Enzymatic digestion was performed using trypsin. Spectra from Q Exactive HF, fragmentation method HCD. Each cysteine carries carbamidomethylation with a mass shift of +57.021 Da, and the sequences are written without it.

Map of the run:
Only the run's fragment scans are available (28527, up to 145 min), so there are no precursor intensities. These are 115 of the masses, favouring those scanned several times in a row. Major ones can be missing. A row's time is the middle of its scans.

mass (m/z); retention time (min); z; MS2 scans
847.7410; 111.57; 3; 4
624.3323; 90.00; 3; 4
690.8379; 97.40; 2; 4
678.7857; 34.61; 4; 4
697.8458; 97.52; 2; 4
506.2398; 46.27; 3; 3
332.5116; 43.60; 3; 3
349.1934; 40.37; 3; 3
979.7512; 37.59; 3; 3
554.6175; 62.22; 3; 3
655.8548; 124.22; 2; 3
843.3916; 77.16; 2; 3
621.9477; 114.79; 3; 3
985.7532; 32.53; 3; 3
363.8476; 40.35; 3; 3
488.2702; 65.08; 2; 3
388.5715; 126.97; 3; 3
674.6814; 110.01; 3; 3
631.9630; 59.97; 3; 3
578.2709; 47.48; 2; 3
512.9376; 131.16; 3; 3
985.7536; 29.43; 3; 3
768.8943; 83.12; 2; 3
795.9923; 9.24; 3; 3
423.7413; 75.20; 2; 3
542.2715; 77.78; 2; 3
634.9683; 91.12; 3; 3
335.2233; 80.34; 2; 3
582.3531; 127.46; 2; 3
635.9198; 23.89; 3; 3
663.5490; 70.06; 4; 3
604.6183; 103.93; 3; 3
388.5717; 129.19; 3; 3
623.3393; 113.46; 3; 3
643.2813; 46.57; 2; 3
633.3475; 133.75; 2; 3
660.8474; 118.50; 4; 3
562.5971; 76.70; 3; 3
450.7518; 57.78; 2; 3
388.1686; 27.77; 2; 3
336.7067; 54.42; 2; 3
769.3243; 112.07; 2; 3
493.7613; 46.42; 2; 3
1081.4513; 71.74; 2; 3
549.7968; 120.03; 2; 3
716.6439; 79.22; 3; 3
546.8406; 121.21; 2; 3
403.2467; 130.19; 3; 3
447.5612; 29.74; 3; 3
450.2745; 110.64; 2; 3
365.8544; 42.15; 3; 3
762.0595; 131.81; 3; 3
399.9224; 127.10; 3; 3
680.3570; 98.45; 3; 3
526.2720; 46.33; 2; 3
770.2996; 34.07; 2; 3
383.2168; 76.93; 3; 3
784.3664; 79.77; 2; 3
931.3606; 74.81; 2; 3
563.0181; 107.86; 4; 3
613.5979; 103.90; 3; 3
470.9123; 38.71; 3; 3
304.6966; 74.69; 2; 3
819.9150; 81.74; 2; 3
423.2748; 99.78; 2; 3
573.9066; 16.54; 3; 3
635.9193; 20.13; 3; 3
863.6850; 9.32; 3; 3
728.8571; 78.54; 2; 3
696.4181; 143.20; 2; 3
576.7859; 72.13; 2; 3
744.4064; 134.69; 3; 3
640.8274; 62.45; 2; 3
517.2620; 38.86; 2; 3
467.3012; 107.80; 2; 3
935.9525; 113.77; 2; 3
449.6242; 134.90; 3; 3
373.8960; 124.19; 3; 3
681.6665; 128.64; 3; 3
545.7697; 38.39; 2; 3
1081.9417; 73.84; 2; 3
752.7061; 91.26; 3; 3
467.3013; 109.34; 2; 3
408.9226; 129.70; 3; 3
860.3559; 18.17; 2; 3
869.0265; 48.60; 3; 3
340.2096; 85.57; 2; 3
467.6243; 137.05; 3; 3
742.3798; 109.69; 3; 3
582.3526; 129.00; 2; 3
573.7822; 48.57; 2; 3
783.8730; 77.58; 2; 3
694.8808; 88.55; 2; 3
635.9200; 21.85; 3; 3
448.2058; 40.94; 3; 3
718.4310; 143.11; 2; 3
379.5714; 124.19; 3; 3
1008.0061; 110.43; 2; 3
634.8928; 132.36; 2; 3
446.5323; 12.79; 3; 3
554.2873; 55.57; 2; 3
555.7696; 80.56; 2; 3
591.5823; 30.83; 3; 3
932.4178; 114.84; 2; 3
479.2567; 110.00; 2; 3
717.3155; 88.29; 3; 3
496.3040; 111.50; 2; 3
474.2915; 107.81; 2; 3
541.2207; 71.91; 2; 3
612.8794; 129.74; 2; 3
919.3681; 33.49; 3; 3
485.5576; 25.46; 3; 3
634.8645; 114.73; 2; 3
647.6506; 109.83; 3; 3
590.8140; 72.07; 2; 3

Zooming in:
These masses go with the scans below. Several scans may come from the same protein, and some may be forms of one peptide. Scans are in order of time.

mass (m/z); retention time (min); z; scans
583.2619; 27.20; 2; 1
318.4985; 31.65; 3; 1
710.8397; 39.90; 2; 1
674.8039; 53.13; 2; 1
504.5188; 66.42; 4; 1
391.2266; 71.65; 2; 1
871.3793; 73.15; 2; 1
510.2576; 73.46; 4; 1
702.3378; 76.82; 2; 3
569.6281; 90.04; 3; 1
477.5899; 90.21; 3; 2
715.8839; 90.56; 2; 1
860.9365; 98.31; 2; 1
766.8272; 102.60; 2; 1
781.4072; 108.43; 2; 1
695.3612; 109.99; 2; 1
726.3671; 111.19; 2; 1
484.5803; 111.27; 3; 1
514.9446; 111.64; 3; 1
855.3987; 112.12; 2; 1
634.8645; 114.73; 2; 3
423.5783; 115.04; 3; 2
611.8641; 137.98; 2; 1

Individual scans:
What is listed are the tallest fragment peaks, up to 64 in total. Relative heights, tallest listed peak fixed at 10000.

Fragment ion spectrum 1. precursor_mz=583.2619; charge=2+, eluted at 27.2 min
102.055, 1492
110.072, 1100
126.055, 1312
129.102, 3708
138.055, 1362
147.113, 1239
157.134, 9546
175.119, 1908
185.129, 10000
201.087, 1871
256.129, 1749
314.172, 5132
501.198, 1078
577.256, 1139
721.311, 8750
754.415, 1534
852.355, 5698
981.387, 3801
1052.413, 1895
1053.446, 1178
Peak labels: 175.119 y1, 577.256 y5, 721.311 y7, 852.355 y8, 981.387 y9, 1052.413 y10, 185.129 b2, 314.172 b3, 157.134 a2, 201.087 AE internal, 102.055 imm. E
Proposed peptide: IAEMGSTDADR
Reliability: confident, 99%
Close rivals: nothing close

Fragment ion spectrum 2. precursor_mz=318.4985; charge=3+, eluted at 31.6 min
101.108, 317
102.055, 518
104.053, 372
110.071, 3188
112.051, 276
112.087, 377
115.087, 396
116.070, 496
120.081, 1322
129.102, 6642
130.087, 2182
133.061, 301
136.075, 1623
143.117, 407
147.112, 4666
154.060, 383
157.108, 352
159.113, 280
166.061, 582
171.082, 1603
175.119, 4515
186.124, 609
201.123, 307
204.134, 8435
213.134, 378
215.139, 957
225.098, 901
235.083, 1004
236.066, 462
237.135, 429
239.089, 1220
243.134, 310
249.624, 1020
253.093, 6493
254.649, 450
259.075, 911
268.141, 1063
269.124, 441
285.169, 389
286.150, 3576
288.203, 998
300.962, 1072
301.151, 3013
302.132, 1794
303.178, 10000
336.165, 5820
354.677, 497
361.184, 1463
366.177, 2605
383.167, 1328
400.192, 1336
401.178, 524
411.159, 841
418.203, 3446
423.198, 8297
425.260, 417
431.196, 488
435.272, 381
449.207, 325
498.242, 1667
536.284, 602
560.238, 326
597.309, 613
Peak labels: 175.119 y1, 303.178 y2, 418.203 y3, 253.093 b2, 366.177 b3, 423.198 b4, 536.284 b5, 157.108 y1-H2O, 285.169 y2-H2O, 286.150 y2-NH3, 400.192 y3-H2O, 401.178 y3-NH3, 235.083 b2-H2O, 225.098 a2, 110.071 imm. H, 112.087 imm. R-NH3
Proposed peptide: DHLGLDQR
Reliability: confident, 99%
Close rivals: nothing close

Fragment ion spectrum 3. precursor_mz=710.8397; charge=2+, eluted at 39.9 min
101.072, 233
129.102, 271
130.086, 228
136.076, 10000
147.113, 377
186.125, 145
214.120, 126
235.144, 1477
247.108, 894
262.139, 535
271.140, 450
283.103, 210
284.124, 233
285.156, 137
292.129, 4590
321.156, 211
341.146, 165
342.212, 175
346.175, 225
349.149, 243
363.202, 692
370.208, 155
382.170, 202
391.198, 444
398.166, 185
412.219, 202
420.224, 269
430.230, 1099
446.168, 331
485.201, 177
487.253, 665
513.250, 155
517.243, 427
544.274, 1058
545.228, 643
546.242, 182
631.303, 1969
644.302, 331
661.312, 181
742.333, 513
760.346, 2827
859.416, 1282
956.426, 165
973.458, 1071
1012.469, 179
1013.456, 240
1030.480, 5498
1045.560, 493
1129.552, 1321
Peak labels: 147.113 y1, 262.139 y2, 430.230 y4, 487.253 y5, 544.274 y6, 631.303 y7, 760.346 y8, 859.416 y9, 973.458 y10, 1030.480 y11, 1129.552 y12, 292.129 b3, 391.198 b4, 129.102 y1-H2O, 130.086 y1-NH3, 412.219 y4-H2O, 742.333 y8-H2O, 956.426 y10-NH3, 1012.469 y11-H2O, 1013.456 y11-NH3, 644.302 b7-NH3, 101.072 a2, 363.202 a4, 186.125 NV-CO internal, 214.120 NV internal, 271.140 VGN internal, 284.124 PAD internal, 341.146 GPAD internal, 370.208 VGNV internal, 136.076 imm. Y
Proposed peptide: GAYVGNVESGGPADK
Reliability: confident, 99%
Close rivals: nothing close

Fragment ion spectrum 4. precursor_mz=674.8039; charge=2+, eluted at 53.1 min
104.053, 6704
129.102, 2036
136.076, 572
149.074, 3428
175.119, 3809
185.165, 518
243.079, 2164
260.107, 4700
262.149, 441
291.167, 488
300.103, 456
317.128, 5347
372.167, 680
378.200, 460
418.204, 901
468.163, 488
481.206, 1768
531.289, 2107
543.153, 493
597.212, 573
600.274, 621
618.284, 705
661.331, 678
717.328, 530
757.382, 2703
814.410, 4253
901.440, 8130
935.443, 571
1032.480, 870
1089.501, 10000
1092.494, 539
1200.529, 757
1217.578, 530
Peak labels: 175.119 y1, 418.204 y3, 531.289 y4, 757.382 y6, 814.410 y7, 901.440 y8, 1032.480 y9, 1089.501 y10, 260.107 b2, 317.128 b3, 1200.529 y11-NH3, 600.274 y11-H2O(2+), 243.079 b2-NH3, 300.103 b3-NH3, 104.053 imm. M
Proposed peptide: MQGMSGPELQDR
Reliability: confident, 99%
Close rivals: nothing close

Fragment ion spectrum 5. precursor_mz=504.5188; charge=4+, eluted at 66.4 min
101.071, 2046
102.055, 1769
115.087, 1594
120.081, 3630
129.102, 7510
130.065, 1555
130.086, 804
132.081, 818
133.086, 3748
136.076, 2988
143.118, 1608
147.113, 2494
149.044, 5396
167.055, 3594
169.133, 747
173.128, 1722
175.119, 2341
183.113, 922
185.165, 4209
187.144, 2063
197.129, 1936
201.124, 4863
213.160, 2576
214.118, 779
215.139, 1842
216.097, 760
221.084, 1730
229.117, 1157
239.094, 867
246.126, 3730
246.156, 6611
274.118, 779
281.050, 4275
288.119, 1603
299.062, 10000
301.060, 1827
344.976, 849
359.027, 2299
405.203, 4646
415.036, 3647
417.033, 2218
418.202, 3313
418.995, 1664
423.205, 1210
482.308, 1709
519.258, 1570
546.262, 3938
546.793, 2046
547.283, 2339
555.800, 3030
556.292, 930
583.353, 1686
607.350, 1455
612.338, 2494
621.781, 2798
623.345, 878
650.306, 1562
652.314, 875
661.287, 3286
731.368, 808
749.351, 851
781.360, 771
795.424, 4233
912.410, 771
Peak labels: 175.119 y1, 246.156 y2, 418.202 y4, 546.262 y6, 661.287 y7, 120.081 b2-NH3(2+), 555.800 b10-H2O(2+), 556.292 b10-NH3(2+), 612.338 b11-H2O(2+), 102.055 imm. E
Proposed peptide: RVEIGKENTTIIDGAGDAR
Reliability: probable, 90%
Close rivals: nothing close

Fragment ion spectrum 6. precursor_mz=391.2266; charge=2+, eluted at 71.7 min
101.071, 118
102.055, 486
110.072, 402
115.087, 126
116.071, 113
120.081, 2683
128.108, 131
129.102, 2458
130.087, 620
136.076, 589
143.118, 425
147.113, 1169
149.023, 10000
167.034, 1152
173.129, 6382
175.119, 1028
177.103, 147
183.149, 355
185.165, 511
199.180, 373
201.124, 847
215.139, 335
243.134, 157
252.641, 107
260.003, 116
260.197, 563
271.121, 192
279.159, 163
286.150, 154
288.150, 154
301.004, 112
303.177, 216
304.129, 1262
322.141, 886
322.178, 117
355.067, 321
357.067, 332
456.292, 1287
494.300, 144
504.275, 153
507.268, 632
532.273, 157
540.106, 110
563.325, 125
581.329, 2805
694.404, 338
Peak labels: 147.113 y1, 260.197 y2, 494.300 y4, 581.329 y5, 694.404 y6, 201.124 b2, 288.150 b3, 129.102 y1-H2O, 130.087 y1-NH3, 563.325 y5-H2O, 173.129 a2, 304.129 SSF-H2O internal, 322.141 SSF internal, 120.081 imm. F
Proposed peptide: SLSSFIK
Reliability: probable, 90%
Close rivals: nothing close

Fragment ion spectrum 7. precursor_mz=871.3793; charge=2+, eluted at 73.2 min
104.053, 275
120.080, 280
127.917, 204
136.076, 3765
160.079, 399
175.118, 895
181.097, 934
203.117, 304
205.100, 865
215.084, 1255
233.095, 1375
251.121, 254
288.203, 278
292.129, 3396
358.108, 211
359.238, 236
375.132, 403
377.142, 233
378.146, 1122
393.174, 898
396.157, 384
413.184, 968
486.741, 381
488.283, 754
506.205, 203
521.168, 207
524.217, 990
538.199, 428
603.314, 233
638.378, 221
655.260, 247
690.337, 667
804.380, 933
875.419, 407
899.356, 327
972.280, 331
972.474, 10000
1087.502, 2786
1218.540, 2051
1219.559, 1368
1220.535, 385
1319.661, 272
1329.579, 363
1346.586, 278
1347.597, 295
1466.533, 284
Peak labels: 175.118 y1, 288.203 y2, 359.238 y3, 488.283 y4, 603.314 y5, 690.337 y6, 804.380 y7, 875.419 y8, 972.474 y9, 486.741 y9(2+), 1087.502 y10, 1218.540 y11, 1346.586 y12, 233.095 b2, 396.157 b3, 524.217 b4, 655.260 b5, 1329.579 y12-NH3, 215.084 b2-H2O, 378.146 b3-H2O, 506.205 b4-H2O, 205.100 a2, 292.129 YQ internal, 375.132 QMD internal, 393.174 TYQ internal, 538.199 YQMD internal, 104.053 imm. M, 136.076 imm. Y, 1347.597 y12+i
Proposed peptide: MTYQMDPANSDEALR
Reliability: confident, 99%
Close rivals: nothing close

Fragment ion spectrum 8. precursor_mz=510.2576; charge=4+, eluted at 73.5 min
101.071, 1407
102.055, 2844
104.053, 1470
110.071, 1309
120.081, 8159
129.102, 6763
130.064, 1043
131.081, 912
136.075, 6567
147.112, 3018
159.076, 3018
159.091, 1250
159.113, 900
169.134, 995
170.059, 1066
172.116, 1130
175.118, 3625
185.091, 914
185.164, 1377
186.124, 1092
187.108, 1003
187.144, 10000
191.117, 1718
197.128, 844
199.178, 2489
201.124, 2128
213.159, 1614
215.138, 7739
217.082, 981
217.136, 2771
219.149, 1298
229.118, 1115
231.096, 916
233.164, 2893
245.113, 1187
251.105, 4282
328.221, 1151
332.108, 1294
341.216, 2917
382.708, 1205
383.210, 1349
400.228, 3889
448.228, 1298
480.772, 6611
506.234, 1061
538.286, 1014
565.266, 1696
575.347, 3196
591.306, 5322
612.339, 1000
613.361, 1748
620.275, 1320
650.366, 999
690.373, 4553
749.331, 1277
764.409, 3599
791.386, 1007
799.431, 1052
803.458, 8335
Peak labels: 175.118 y1, 400.228 y4, 650.366 y6, 764.409 y8, 382.708 y8(2+), 480.772 y10(2+), 538.286 y11(2+), 506.234 b4, 620.275 b5, 749.331 b6, 383.210 y4-NH3, 690.373 y7-NH3, 245.113 b4-NH3(2+), 448.228 PVGGH internal, 102.055 imm. E, 110.071 imm. H, 136.075 imm. Y
Proposed peptide: YRGENETLDPVGGHIPGAR
Reliability: confident, 99%
Close rivals: nothing close

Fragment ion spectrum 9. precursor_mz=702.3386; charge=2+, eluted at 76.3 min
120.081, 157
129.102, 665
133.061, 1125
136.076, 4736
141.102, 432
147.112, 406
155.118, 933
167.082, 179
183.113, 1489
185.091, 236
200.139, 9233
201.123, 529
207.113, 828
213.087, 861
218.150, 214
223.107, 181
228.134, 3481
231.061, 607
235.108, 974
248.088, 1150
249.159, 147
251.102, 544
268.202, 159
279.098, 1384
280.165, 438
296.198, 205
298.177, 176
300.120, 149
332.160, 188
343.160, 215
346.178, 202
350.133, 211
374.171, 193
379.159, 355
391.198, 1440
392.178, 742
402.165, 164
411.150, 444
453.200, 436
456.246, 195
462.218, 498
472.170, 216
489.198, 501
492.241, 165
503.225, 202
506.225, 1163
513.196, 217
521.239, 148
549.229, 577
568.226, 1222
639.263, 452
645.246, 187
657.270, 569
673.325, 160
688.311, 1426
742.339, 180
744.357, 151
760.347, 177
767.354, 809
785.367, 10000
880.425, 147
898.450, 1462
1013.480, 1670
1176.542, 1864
Peak labels: 147.112 y1, 218.150 y2, 462.218 y4, 688.311 y6, 785.367 y7, 898.450 y8, 1013.480 y9, 1176.542 y10, 228.134 b2, 391.198 b3, 506.225 b4, 129.102 y1-H2O, 201.123 y2-NH3, 767.354 y7-H2O, 374.171 b3-NH3, 489.198 b4-NH3, 200.139 a2, 251.102 YD-CO internal, 279.098 YD internal, 392.178 LYD internal, 453.200 PPEE internal, 568.226 PPEED internal, 639.263 PPEEDA internal, 136.076 imm. Y
Proposed peptide: NLYDLPPEEDAK
Reliability: confident, 99%
Close rivals: nothing close

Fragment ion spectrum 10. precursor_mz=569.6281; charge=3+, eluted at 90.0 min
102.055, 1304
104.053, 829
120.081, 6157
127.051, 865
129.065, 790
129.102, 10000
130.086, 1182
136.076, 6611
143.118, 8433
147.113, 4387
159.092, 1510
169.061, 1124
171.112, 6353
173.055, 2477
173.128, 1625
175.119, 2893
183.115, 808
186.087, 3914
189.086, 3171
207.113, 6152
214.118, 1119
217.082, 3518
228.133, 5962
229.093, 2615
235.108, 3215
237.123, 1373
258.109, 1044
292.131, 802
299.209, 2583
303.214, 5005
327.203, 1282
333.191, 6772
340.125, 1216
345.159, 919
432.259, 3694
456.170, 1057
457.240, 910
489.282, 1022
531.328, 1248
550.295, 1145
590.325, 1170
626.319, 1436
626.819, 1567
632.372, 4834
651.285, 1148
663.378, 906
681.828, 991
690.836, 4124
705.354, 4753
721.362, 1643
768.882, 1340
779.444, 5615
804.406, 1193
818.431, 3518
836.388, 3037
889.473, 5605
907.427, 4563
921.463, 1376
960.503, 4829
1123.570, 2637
Peak labels: 175.119 y1, 303.214 y2, 489.282 y4, 705.354 y6, 818.431 y7, 889.473 y8, 960.503 y9, 1123.570 y10, 626.319 y12(2+), 690.836 y13(2+), 768.882 y15(2+), 804.406 y16(2+), 171.112 b2, 228.133 b3, 327.203 b4, 681.828 y13-H2O(2+), 143.118 a2, 299.209 a4, 258.109 EGA internal, 292.131 GAY internal, 102.055 imm. E, 136.076 imm. Y, 626.819 y12(2+)+i
Proposed peptide: VAGVEGAYAALSEADKR
Reliability: confident, 99%
Close rivals: nothing close

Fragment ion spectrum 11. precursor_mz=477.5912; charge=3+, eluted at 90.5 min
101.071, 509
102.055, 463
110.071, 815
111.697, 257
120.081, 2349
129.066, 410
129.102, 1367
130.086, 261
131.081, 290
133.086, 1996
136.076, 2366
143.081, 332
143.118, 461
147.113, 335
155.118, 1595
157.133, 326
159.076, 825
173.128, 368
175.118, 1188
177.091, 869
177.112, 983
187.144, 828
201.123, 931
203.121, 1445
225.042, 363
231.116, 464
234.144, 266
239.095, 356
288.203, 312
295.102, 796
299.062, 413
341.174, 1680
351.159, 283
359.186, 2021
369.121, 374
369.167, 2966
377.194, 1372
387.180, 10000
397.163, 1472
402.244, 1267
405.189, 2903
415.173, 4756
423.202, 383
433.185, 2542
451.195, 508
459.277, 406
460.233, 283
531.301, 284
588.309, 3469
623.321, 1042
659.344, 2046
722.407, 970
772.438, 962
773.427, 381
Peak labels: 175.118 y1, 402.244 y3, 588.309 y5, 772.438 y7, 159.076 b2, 460.233 b5, 659.344 b7, 131.081 a2, 101.071 imm. Q, 102.055 imm. E
Proposed peptide: ASTTVAQLAGELNR
Reliability: probable, 90%
Close rivals: nothing close

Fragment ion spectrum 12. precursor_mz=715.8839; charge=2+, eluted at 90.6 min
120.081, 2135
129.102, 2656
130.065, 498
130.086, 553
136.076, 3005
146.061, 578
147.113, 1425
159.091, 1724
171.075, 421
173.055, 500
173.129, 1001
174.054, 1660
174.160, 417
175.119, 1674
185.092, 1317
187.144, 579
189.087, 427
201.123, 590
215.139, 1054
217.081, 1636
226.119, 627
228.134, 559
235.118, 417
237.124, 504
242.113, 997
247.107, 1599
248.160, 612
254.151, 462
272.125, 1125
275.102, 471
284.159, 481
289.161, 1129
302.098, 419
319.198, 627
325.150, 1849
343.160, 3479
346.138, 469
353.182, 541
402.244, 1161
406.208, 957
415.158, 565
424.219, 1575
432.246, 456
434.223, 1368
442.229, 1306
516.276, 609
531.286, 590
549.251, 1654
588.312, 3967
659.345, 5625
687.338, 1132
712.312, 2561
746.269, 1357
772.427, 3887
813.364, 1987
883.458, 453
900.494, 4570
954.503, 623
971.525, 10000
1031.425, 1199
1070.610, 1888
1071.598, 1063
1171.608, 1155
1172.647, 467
The same neutral mass as scan 11, at another charge and at about the same time. Shared peaks include scan 11's b7, y1, y3 and y5.
Peak labels: 175.119 y1, 289.161 y2, 402.244 y3, 588.312 y5, 971.525 y9, 1070.610 y10, 531.286 b6, 659.345 b7, 772.427 b8, 900.494 b10, 954.503 y9-NH3, 242.113 b3-H2O, 343.160 b4-H2O, 442.229 b5-H2O, 883.458 b10-NH3, 173.129 TV-CO internal, 189.087 ST internal, 201.123 TV internal, 228.134 LN internal
Proposed peptide: ASTTVAQLAGELNR
Reliability: confident, 99%
Close rivals: nothing close

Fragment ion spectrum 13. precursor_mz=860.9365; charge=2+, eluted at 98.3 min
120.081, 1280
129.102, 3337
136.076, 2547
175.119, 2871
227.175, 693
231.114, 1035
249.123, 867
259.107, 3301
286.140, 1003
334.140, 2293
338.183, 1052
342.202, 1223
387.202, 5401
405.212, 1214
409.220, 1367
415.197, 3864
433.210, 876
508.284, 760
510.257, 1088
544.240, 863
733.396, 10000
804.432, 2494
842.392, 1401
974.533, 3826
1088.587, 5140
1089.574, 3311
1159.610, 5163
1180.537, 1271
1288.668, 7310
Peak labels: 175.119 y1, 338.183 y2, 409.220 y3, 508.284 y4, 733.396 y6, 804.432 y7, 974.533 y9, 1088.587 y10, 1159.610 y11, 1288.668 y12, 334.140 b3, 433.210 b4, 259.107 b2-H2O, 415.197 b4-H2O, 544.240 b5-H2O, 842.392 b8-H2O, 249.123 a2, 405.212 a4, 286.140 GVE internal, 120.081 imm. F, 136.076 imm. Y
Proposed peptide: EFGVEANIGAPQVAYR
Reliability: confident, 99%
Close rivals: nothing close

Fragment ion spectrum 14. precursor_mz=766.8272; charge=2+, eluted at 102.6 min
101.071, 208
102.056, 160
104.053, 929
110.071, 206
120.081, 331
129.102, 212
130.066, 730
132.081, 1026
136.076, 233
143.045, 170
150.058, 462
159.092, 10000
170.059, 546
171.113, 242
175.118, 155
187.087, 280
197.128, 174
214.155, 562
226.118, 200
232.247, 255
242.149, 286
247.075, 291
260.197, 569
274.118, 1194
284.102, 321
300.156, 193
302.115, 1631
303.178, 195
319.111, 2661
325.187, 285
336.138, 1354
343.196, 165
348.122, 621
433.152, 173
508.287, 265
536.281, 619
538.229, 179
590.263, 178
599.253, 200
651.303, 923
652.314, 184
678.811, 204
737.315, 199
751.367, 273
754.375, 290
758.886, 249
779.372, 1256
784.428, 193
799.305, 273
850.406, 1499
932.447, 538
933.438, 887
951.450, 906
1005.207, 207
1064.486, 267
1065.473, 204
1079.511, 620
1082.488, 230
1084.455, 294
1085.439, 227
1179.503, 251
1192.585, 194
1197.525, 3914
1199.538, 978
Peak labels: 150.058 y1, 336.138 y2, 171.113 b2, 300.156 b3, 536.281 b5, 651.303 b6, 779.372 b8, 850.406 b9, 951.450 b10, 1082.488 b11, 1197.525 b12, 599.253 b12(2+), 433.152 y3-H2O, 933.438 b10-H2O, 1064.486 b11-H2O, 1179.503 b12-H2O, 590.263 b12-H2O(2+), 508.287 a5, 247.075 MD internal, 274.118 DW-CO internal, 302.115 DW internal, 348.122 TMD internal, 102.056 imm. E, 104.053 imm. M, 110.071 imm. H, 159.092 imm. W
Proposed peptide: IGEVHDGAATMDWM
Reliability: confident, 99%
Close rivals: nothing close

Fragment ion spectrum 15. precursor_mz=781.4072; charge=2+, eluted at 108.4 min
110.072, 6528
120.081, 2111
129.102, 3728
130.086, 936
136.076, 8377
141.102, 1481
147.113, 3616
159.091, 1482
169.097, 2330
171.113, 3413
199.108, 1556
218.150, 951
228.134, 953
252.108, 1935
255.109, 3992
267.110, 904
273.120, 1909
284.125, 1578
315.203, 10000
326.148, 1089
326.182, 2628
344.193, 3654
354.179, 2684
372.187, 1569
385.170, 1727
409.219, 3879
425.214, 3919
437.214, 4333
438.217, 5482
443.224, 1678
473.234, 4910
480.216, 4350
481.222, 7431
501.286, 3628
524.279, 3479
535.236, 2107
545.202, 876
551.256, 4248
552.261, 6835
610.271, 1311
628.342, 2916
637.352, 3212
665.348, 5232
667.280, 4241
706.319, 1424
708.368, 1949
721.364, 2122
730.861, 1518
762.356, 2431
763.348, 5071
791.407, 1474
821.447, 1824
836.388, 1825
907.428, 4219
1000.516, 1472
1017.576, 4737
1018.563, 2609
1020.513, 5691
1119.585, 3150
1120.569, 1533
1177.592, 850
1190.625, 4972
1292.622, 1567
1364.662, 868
Peak labels: 147.113 y1, 218.150 y2, 315.203 y3, 501.286 y4, 721.364 y6, 836.388 y7, 907.428 y8, 1020.513 y9, 1119.585 y10, 1190.625 y11, 273.120 b4, 372.187 b5, 443.224 b6, 129.102 y1-H2O, 130.086 y1-NH3, 665.348 y13-NH3(2+), 255.109 b4-H2O, 354.179 b5-H2O, 425.214 b6-H2O, 524.279 b7-H2O, 344.193 a5, 228.134 GVA internal, 136.076 imm. Y, 159.091 imm. W
Proposed peptide: GGTGVAVIADGYWPAK
Reliability: confident, 99%
Close rivals: nothing close

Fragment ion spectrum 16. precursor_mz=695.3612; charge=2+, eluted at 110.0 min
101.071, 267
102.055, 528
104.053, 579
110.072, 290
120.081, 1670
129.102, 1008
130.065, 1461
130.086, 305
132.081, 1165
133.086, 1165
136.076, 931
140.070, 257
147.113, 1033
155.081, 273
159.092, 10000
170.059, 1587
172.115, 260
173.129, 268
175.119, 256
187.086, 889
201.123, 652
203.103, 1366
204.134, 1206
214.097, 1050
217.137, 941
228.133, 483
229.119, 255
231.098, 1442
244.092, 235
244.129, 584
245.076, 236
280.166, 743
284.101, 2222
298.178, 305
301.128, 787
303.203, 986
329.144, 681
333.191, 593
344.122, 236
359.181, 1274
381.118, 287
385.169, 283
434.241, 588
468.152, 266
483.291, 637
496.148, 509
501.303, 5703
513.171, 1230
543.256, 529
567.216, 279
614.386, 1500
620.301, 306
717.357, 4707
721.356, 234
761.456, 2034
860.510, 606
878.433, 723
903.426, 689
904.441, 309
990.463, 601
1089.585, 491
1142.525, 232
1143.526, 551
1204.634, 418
Peak labels: 147.113 y1, 204.134 y2, 303.203 y3, 501.303 y5, 614.386 y6, 761.456 y7, 1089.585 y10, 301.128 b2, 129.102 y1-H2O, 130.086 y1-NH3, 483.291 y5-H2O, 284.101 b2-NH3, 513.171 b4-NH3, 173.129 TV-CO internal, 201.123 TV internal, 280.166 PTV-H2O internal, 298.178 PTV internal, 329.144 NDV internal, 344.122 NND internal, 120.081 imm. F, 159.092 imm. W
Proposed peptide: WNNDVFLPTVGK
Reliability: confident, 99%
Close rivals: nothing close

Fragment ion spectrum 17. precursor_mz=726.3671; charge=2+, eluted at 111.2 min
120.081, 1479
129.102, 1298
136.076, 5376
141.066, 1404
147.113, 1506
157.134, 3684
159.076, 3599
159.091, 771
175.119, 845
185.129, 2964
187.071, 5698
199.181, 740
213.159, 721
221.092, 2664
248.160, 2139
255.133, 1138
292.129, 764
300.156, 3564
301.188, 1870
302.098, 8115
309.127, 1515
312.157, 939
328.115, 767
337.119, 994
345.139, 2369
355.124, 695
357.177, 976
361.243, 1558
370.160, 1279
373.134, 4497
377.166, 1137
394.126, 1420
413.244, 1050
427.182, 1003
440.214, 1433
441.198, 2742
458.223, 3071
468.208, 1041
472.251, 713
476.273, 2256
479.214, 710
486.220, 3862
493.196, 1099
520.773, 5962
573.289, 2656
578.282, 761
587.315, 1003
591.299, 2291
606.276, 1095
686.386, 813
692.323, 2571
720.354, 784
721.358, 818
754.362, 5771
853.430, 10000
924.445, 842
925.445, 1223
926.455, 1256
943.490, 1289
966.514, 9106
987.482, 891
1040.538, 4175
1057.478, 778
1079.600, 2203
Peak labels: 147.113 y1, 248.160 y2, 361.243 y3, 476.273 y4, 591.299 y5, 754.362 y6, 853.430 y7, 966.514 y8, 1079.600 y9, 187.071 b2, 302.098 b3, 373.134 b4, 486.220 b5, 129.102 y1-H2O, 573.289 y5-H2O, 355.124 b4-H2O, 468.208 b5-H2O, 159.076 a2, 345.139 a4, 458.223 a5, 157.134 AL-CO internal, 185.129 AL internal, 213.159 IV internal, 300.156 DAL internal, 394.126 YDD internal, 493.196 VYDD internal, 136.076 imm. Y
Proposed peptide: GEDALIVYDDLTK
Reliability: confident, 99%
Close rivals: nothing close

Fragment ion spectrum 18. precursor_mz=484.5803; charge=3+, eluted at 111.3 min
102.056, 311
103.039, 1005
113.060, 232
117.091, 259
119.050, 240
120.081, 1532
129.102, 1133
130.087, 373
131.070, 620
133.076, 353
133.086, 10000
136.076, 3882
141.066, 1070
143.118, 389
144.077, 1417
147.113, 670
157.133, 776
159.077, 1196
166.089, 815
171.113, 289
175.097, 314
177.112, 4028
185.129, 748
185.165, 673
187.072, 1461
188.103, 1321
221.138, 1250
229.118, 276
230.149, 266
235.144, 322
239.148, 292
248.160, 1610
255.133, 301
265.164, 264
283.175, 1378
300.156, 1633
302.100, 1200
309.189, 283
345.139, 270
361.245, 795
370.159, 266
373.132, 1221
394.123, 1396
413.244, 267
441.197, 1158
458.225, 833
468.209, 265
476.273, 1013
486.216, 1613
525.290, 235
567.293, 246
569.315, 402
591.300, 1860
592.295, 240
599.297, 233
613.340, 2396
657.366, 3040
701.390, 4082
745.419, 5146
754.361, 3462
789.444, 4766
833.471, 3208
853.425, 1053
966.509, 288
The same neutral mass as scan 17, in a different charge state and at about the same time. Shared peaks include that scan's y1, y2, y3, y4, y5, y6, y7 and y8.
Peak labels: 147.113 y1, 248.160 y2, 361.245 y3, 476.273 y4, 591.300 y5, 754.361 y6, 853.425 y7, 966.509 y8, 187.072 b2, 302.100 b3, 373.132 b4, 486.216 b5, 599.297 b6, 129.102 y1-H2O, 130.087 y1-NH3, 230.149 y2-H2O, 468.209 b5-H2O, 159.077 a2, 345.139 a4, 458.225 a5, 300.156 DAL internal, 394.123 YDD internal, 102.056 imm. E, 136.076 imm. Y
Proposed peptide: GEDALIVYDDLTK
Reliability: confident, 99%
Close rivals: nothing close

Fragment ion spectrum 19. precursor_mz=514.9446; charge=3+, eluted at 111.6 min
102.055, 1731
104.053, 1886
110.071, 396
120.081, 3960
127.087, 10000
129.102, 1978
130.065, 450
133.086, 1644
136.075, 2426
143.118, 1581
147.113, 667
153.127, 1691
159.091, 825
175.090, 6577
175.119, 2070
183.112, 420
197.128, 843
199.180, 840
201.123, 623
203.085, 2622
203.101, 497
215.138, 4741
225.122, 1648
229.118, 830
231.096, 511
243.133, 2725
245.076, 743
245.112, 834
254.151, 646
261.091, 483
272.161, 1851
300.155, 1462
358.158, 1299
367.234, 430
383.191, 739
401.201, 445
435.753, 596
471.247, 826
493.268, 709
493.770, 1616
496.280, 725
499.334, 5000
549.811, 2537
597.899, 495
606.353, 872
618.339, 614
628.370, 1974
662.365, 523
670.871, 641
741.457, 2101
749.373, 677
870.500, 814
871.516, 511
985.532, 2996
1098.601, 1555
Peak labels: 175.119 y1, 499.334 y4, 628.370 y5, 741.457 y6, 870.500 y7, 435.753 y7(2+), 985.532 y8, 493.268 y8(2+), 1098.601 y9, 549.811 y9(2+), 606.353 y10(2+), 670.871 y11(2+), 203.085 b2, 662.365 y11-NH3(2+), 175.090 a2, 358.158 IDE internal, 471.247 EIID internal, 102.055 imm. E, 104.053 imm. M
Proposed peptide: AMEIIDELEPVKR
Reliability: confident, 99%
Close rivals: nothing close

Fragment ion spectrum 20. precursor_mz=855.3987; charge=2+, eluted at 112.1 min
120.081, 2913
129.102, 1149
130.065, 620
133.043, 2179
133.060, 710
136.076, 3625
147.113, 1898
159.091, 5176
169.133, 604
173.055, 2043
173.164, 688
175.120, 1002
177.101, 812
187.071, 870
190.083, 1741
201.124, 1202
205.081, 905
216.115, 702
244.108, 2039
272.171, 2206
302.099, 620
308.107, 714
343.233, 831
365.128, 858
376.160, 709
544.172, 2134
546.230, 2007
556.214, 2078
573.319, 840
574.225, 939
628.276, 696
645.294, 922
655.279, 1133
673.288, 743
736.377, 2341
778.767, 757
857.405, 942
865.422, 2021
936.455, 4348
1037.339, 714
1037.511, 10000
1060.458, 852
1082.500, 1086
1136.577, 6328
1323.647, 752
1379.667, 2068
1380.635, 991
Peak labels: 175.120 y1, 272.171 y2, 573.319 y5, 736.377 y6, 865.422 y7, 936.455 y8, 1037.511 y9, 1136.577 y10, 1379.667 y12, 574.225 b6, 673.288 b7, 556.214 b6-H2O, 655.279 b7-H2O, 546.230 a6, 645.294 a7, 187.071 GE internal, 201.124 VT internal, 216.115 GW-CO internal, 244.108 GW internal, 136.076 imm. Y, 159.091 imm. W
Proposed peptide: GSGEGWVTAEYGMLPR
Reliability: confident, 99%
Close rivals: nothing close

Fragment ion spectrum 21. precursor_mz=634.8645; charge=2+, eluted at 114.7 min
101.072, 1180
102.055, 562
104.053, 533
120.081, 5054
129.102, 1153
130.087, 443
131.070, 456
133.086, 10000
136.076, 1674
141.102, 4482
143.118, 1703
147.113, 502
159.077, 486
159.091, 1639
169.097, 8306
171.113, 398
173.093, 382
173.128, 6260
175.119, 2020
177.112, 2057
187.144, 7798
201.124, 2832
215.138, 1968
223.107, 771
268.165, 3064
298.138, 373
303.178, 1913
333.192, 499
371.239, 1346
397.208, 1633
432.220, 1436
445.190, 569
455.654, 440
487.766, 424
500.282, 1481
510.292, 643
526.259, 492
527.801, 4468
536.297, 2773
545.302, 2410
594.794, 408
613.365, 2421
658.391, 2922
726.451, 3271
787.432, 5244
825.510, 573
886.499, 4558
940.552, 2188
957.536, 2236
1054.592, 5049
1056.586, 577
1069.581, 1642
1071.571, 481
Peak labels: 175.119 y1, 303.178 y2, 432.220 y3, 545.302 y4, 658.391 y5, 787.432 y6, 886.499 y7, 957.536 y8, 1054.592 y9, 527.801 y9(2+), 215.138 b2, 187.144 a2, 268.165 PAV internal, 397.208 PAVE internal, 510.292 PAVEI internal, 101.072 imm. Q, 102.055 imm. E
Proposed peptide: TLPAVEILEQR
Reliability: confident, 99%
Close rivals: nothing close

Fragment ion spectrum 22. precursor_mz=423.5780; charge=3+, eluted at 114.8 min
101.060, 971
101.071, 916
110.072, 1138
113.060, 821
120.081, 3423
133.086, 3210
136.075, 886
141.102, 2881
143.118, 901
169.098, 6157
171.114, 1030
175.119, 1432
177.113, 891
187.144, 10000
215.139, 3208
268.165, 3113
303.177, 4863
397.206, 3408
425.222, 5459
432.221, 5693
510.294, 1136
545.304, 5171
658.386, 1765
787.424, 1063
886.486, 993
Same neutral mass as scan 21, at another charge and at about the same time. The peaks in common include scan 21's b2, y1, y2, y3, y4, y5 and y6.
Peak labels: 175.119 y1, 303.177 y2, 432.221 y3, 545.304 y4, 658.386 y5, 787.424 y6, 215.139 b2, 187.144 a2, 141.102 PA-CO internal, 143.118 AV-CO internal, 169.098 PA internal, 171.114 AV internal, 268.165 PAV internal, 397.206 PAVE internal, 510.294 PAVEI internal, 101.071 imm. Q
Proposed peptide: TLPAVEILEQR
Reliability: confident, 99%
Close rivals: nothing close

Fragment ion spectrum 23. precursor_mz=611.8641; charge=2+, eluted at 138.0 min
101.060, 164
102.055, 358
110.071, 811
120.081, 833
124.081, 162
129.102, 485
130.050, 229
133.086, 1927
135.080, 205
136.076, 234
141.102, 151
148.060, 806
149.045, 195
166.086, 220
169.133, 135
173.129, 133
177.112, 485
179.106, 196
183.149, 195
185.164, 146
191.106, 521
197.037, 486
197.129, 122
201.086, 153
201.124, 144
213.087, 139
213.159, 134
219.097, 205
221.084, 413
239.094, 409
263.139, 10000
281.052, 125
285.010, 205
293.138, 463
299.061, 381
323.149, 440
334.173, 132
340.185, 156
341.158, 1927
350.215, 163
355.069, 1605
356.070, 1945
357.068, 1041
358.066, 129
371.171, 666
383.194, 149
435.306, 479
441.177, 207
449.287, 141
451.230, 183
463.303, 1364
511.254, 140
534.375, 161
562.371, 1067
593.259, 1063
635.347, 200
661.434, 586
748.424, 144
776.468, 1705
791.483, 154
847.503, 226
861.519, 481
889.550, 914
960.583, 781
Peak labels: 166.086 y1, 263.139 y2, 334.173 y3, 213.159 b2, 463.303 b4, 562.371 b5, 661.434 b6, 776.468 b7, 889.550 b8, 960.583 b9, 185.164 a2, 435.306 a4, 534.375 a5, 449.287 LHVV internal, 451.230 HVVD internal, 110.071 imm. H, 120.081 imm. F
Proposed peptide: VLLHVVDLAPF
Reliability: confident, 99%
Close rivals: nothing close

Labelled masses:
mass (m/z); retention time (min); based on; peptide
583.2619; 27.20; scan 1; IAEMGSTDADR
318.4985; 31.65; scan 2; DHLGLDQR
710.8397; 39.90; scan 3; GAYVGNVESGGPADK
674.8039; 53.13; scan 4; MQGMSGPELQDR
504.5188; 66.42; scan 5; RVEIGKENTTIIDGAGDAR
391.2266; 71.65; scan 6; SLSSFIK
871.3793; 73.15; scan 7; MTYQMDPANSDEALR
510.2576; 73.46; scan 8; YRGENETLDPVGGHIPGAR
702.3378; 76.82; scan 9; NLYDLPPEEDAK
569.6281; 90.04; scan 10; VAGVEGAYAALSEADKR
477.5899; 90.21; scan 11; ASTTVAQLAGELNR
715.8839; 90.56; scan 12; ASTTVAQLAGELNR
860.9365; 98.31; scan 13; EFGVEANIGAPQVAYR
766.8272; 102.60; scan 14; IGEVHDGAATMDWM
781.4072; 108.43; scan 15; GGTGVAVIADGYWPAK
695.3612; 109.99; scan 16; WNNDVFLPTVGK
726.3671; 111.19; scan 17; GEDALIVYDDLTK
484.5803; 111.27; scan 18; GEDALIVYDDLTK
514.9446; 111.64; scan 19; AMEIIDELEPVKR
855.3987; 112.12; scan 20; GSGEGWVTAEYGMLPR
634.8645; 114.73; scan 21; TLPAVEILEQR
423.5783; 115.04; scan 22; TLPAVEILEQR
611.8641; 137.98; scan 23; VLLHVVDLAPF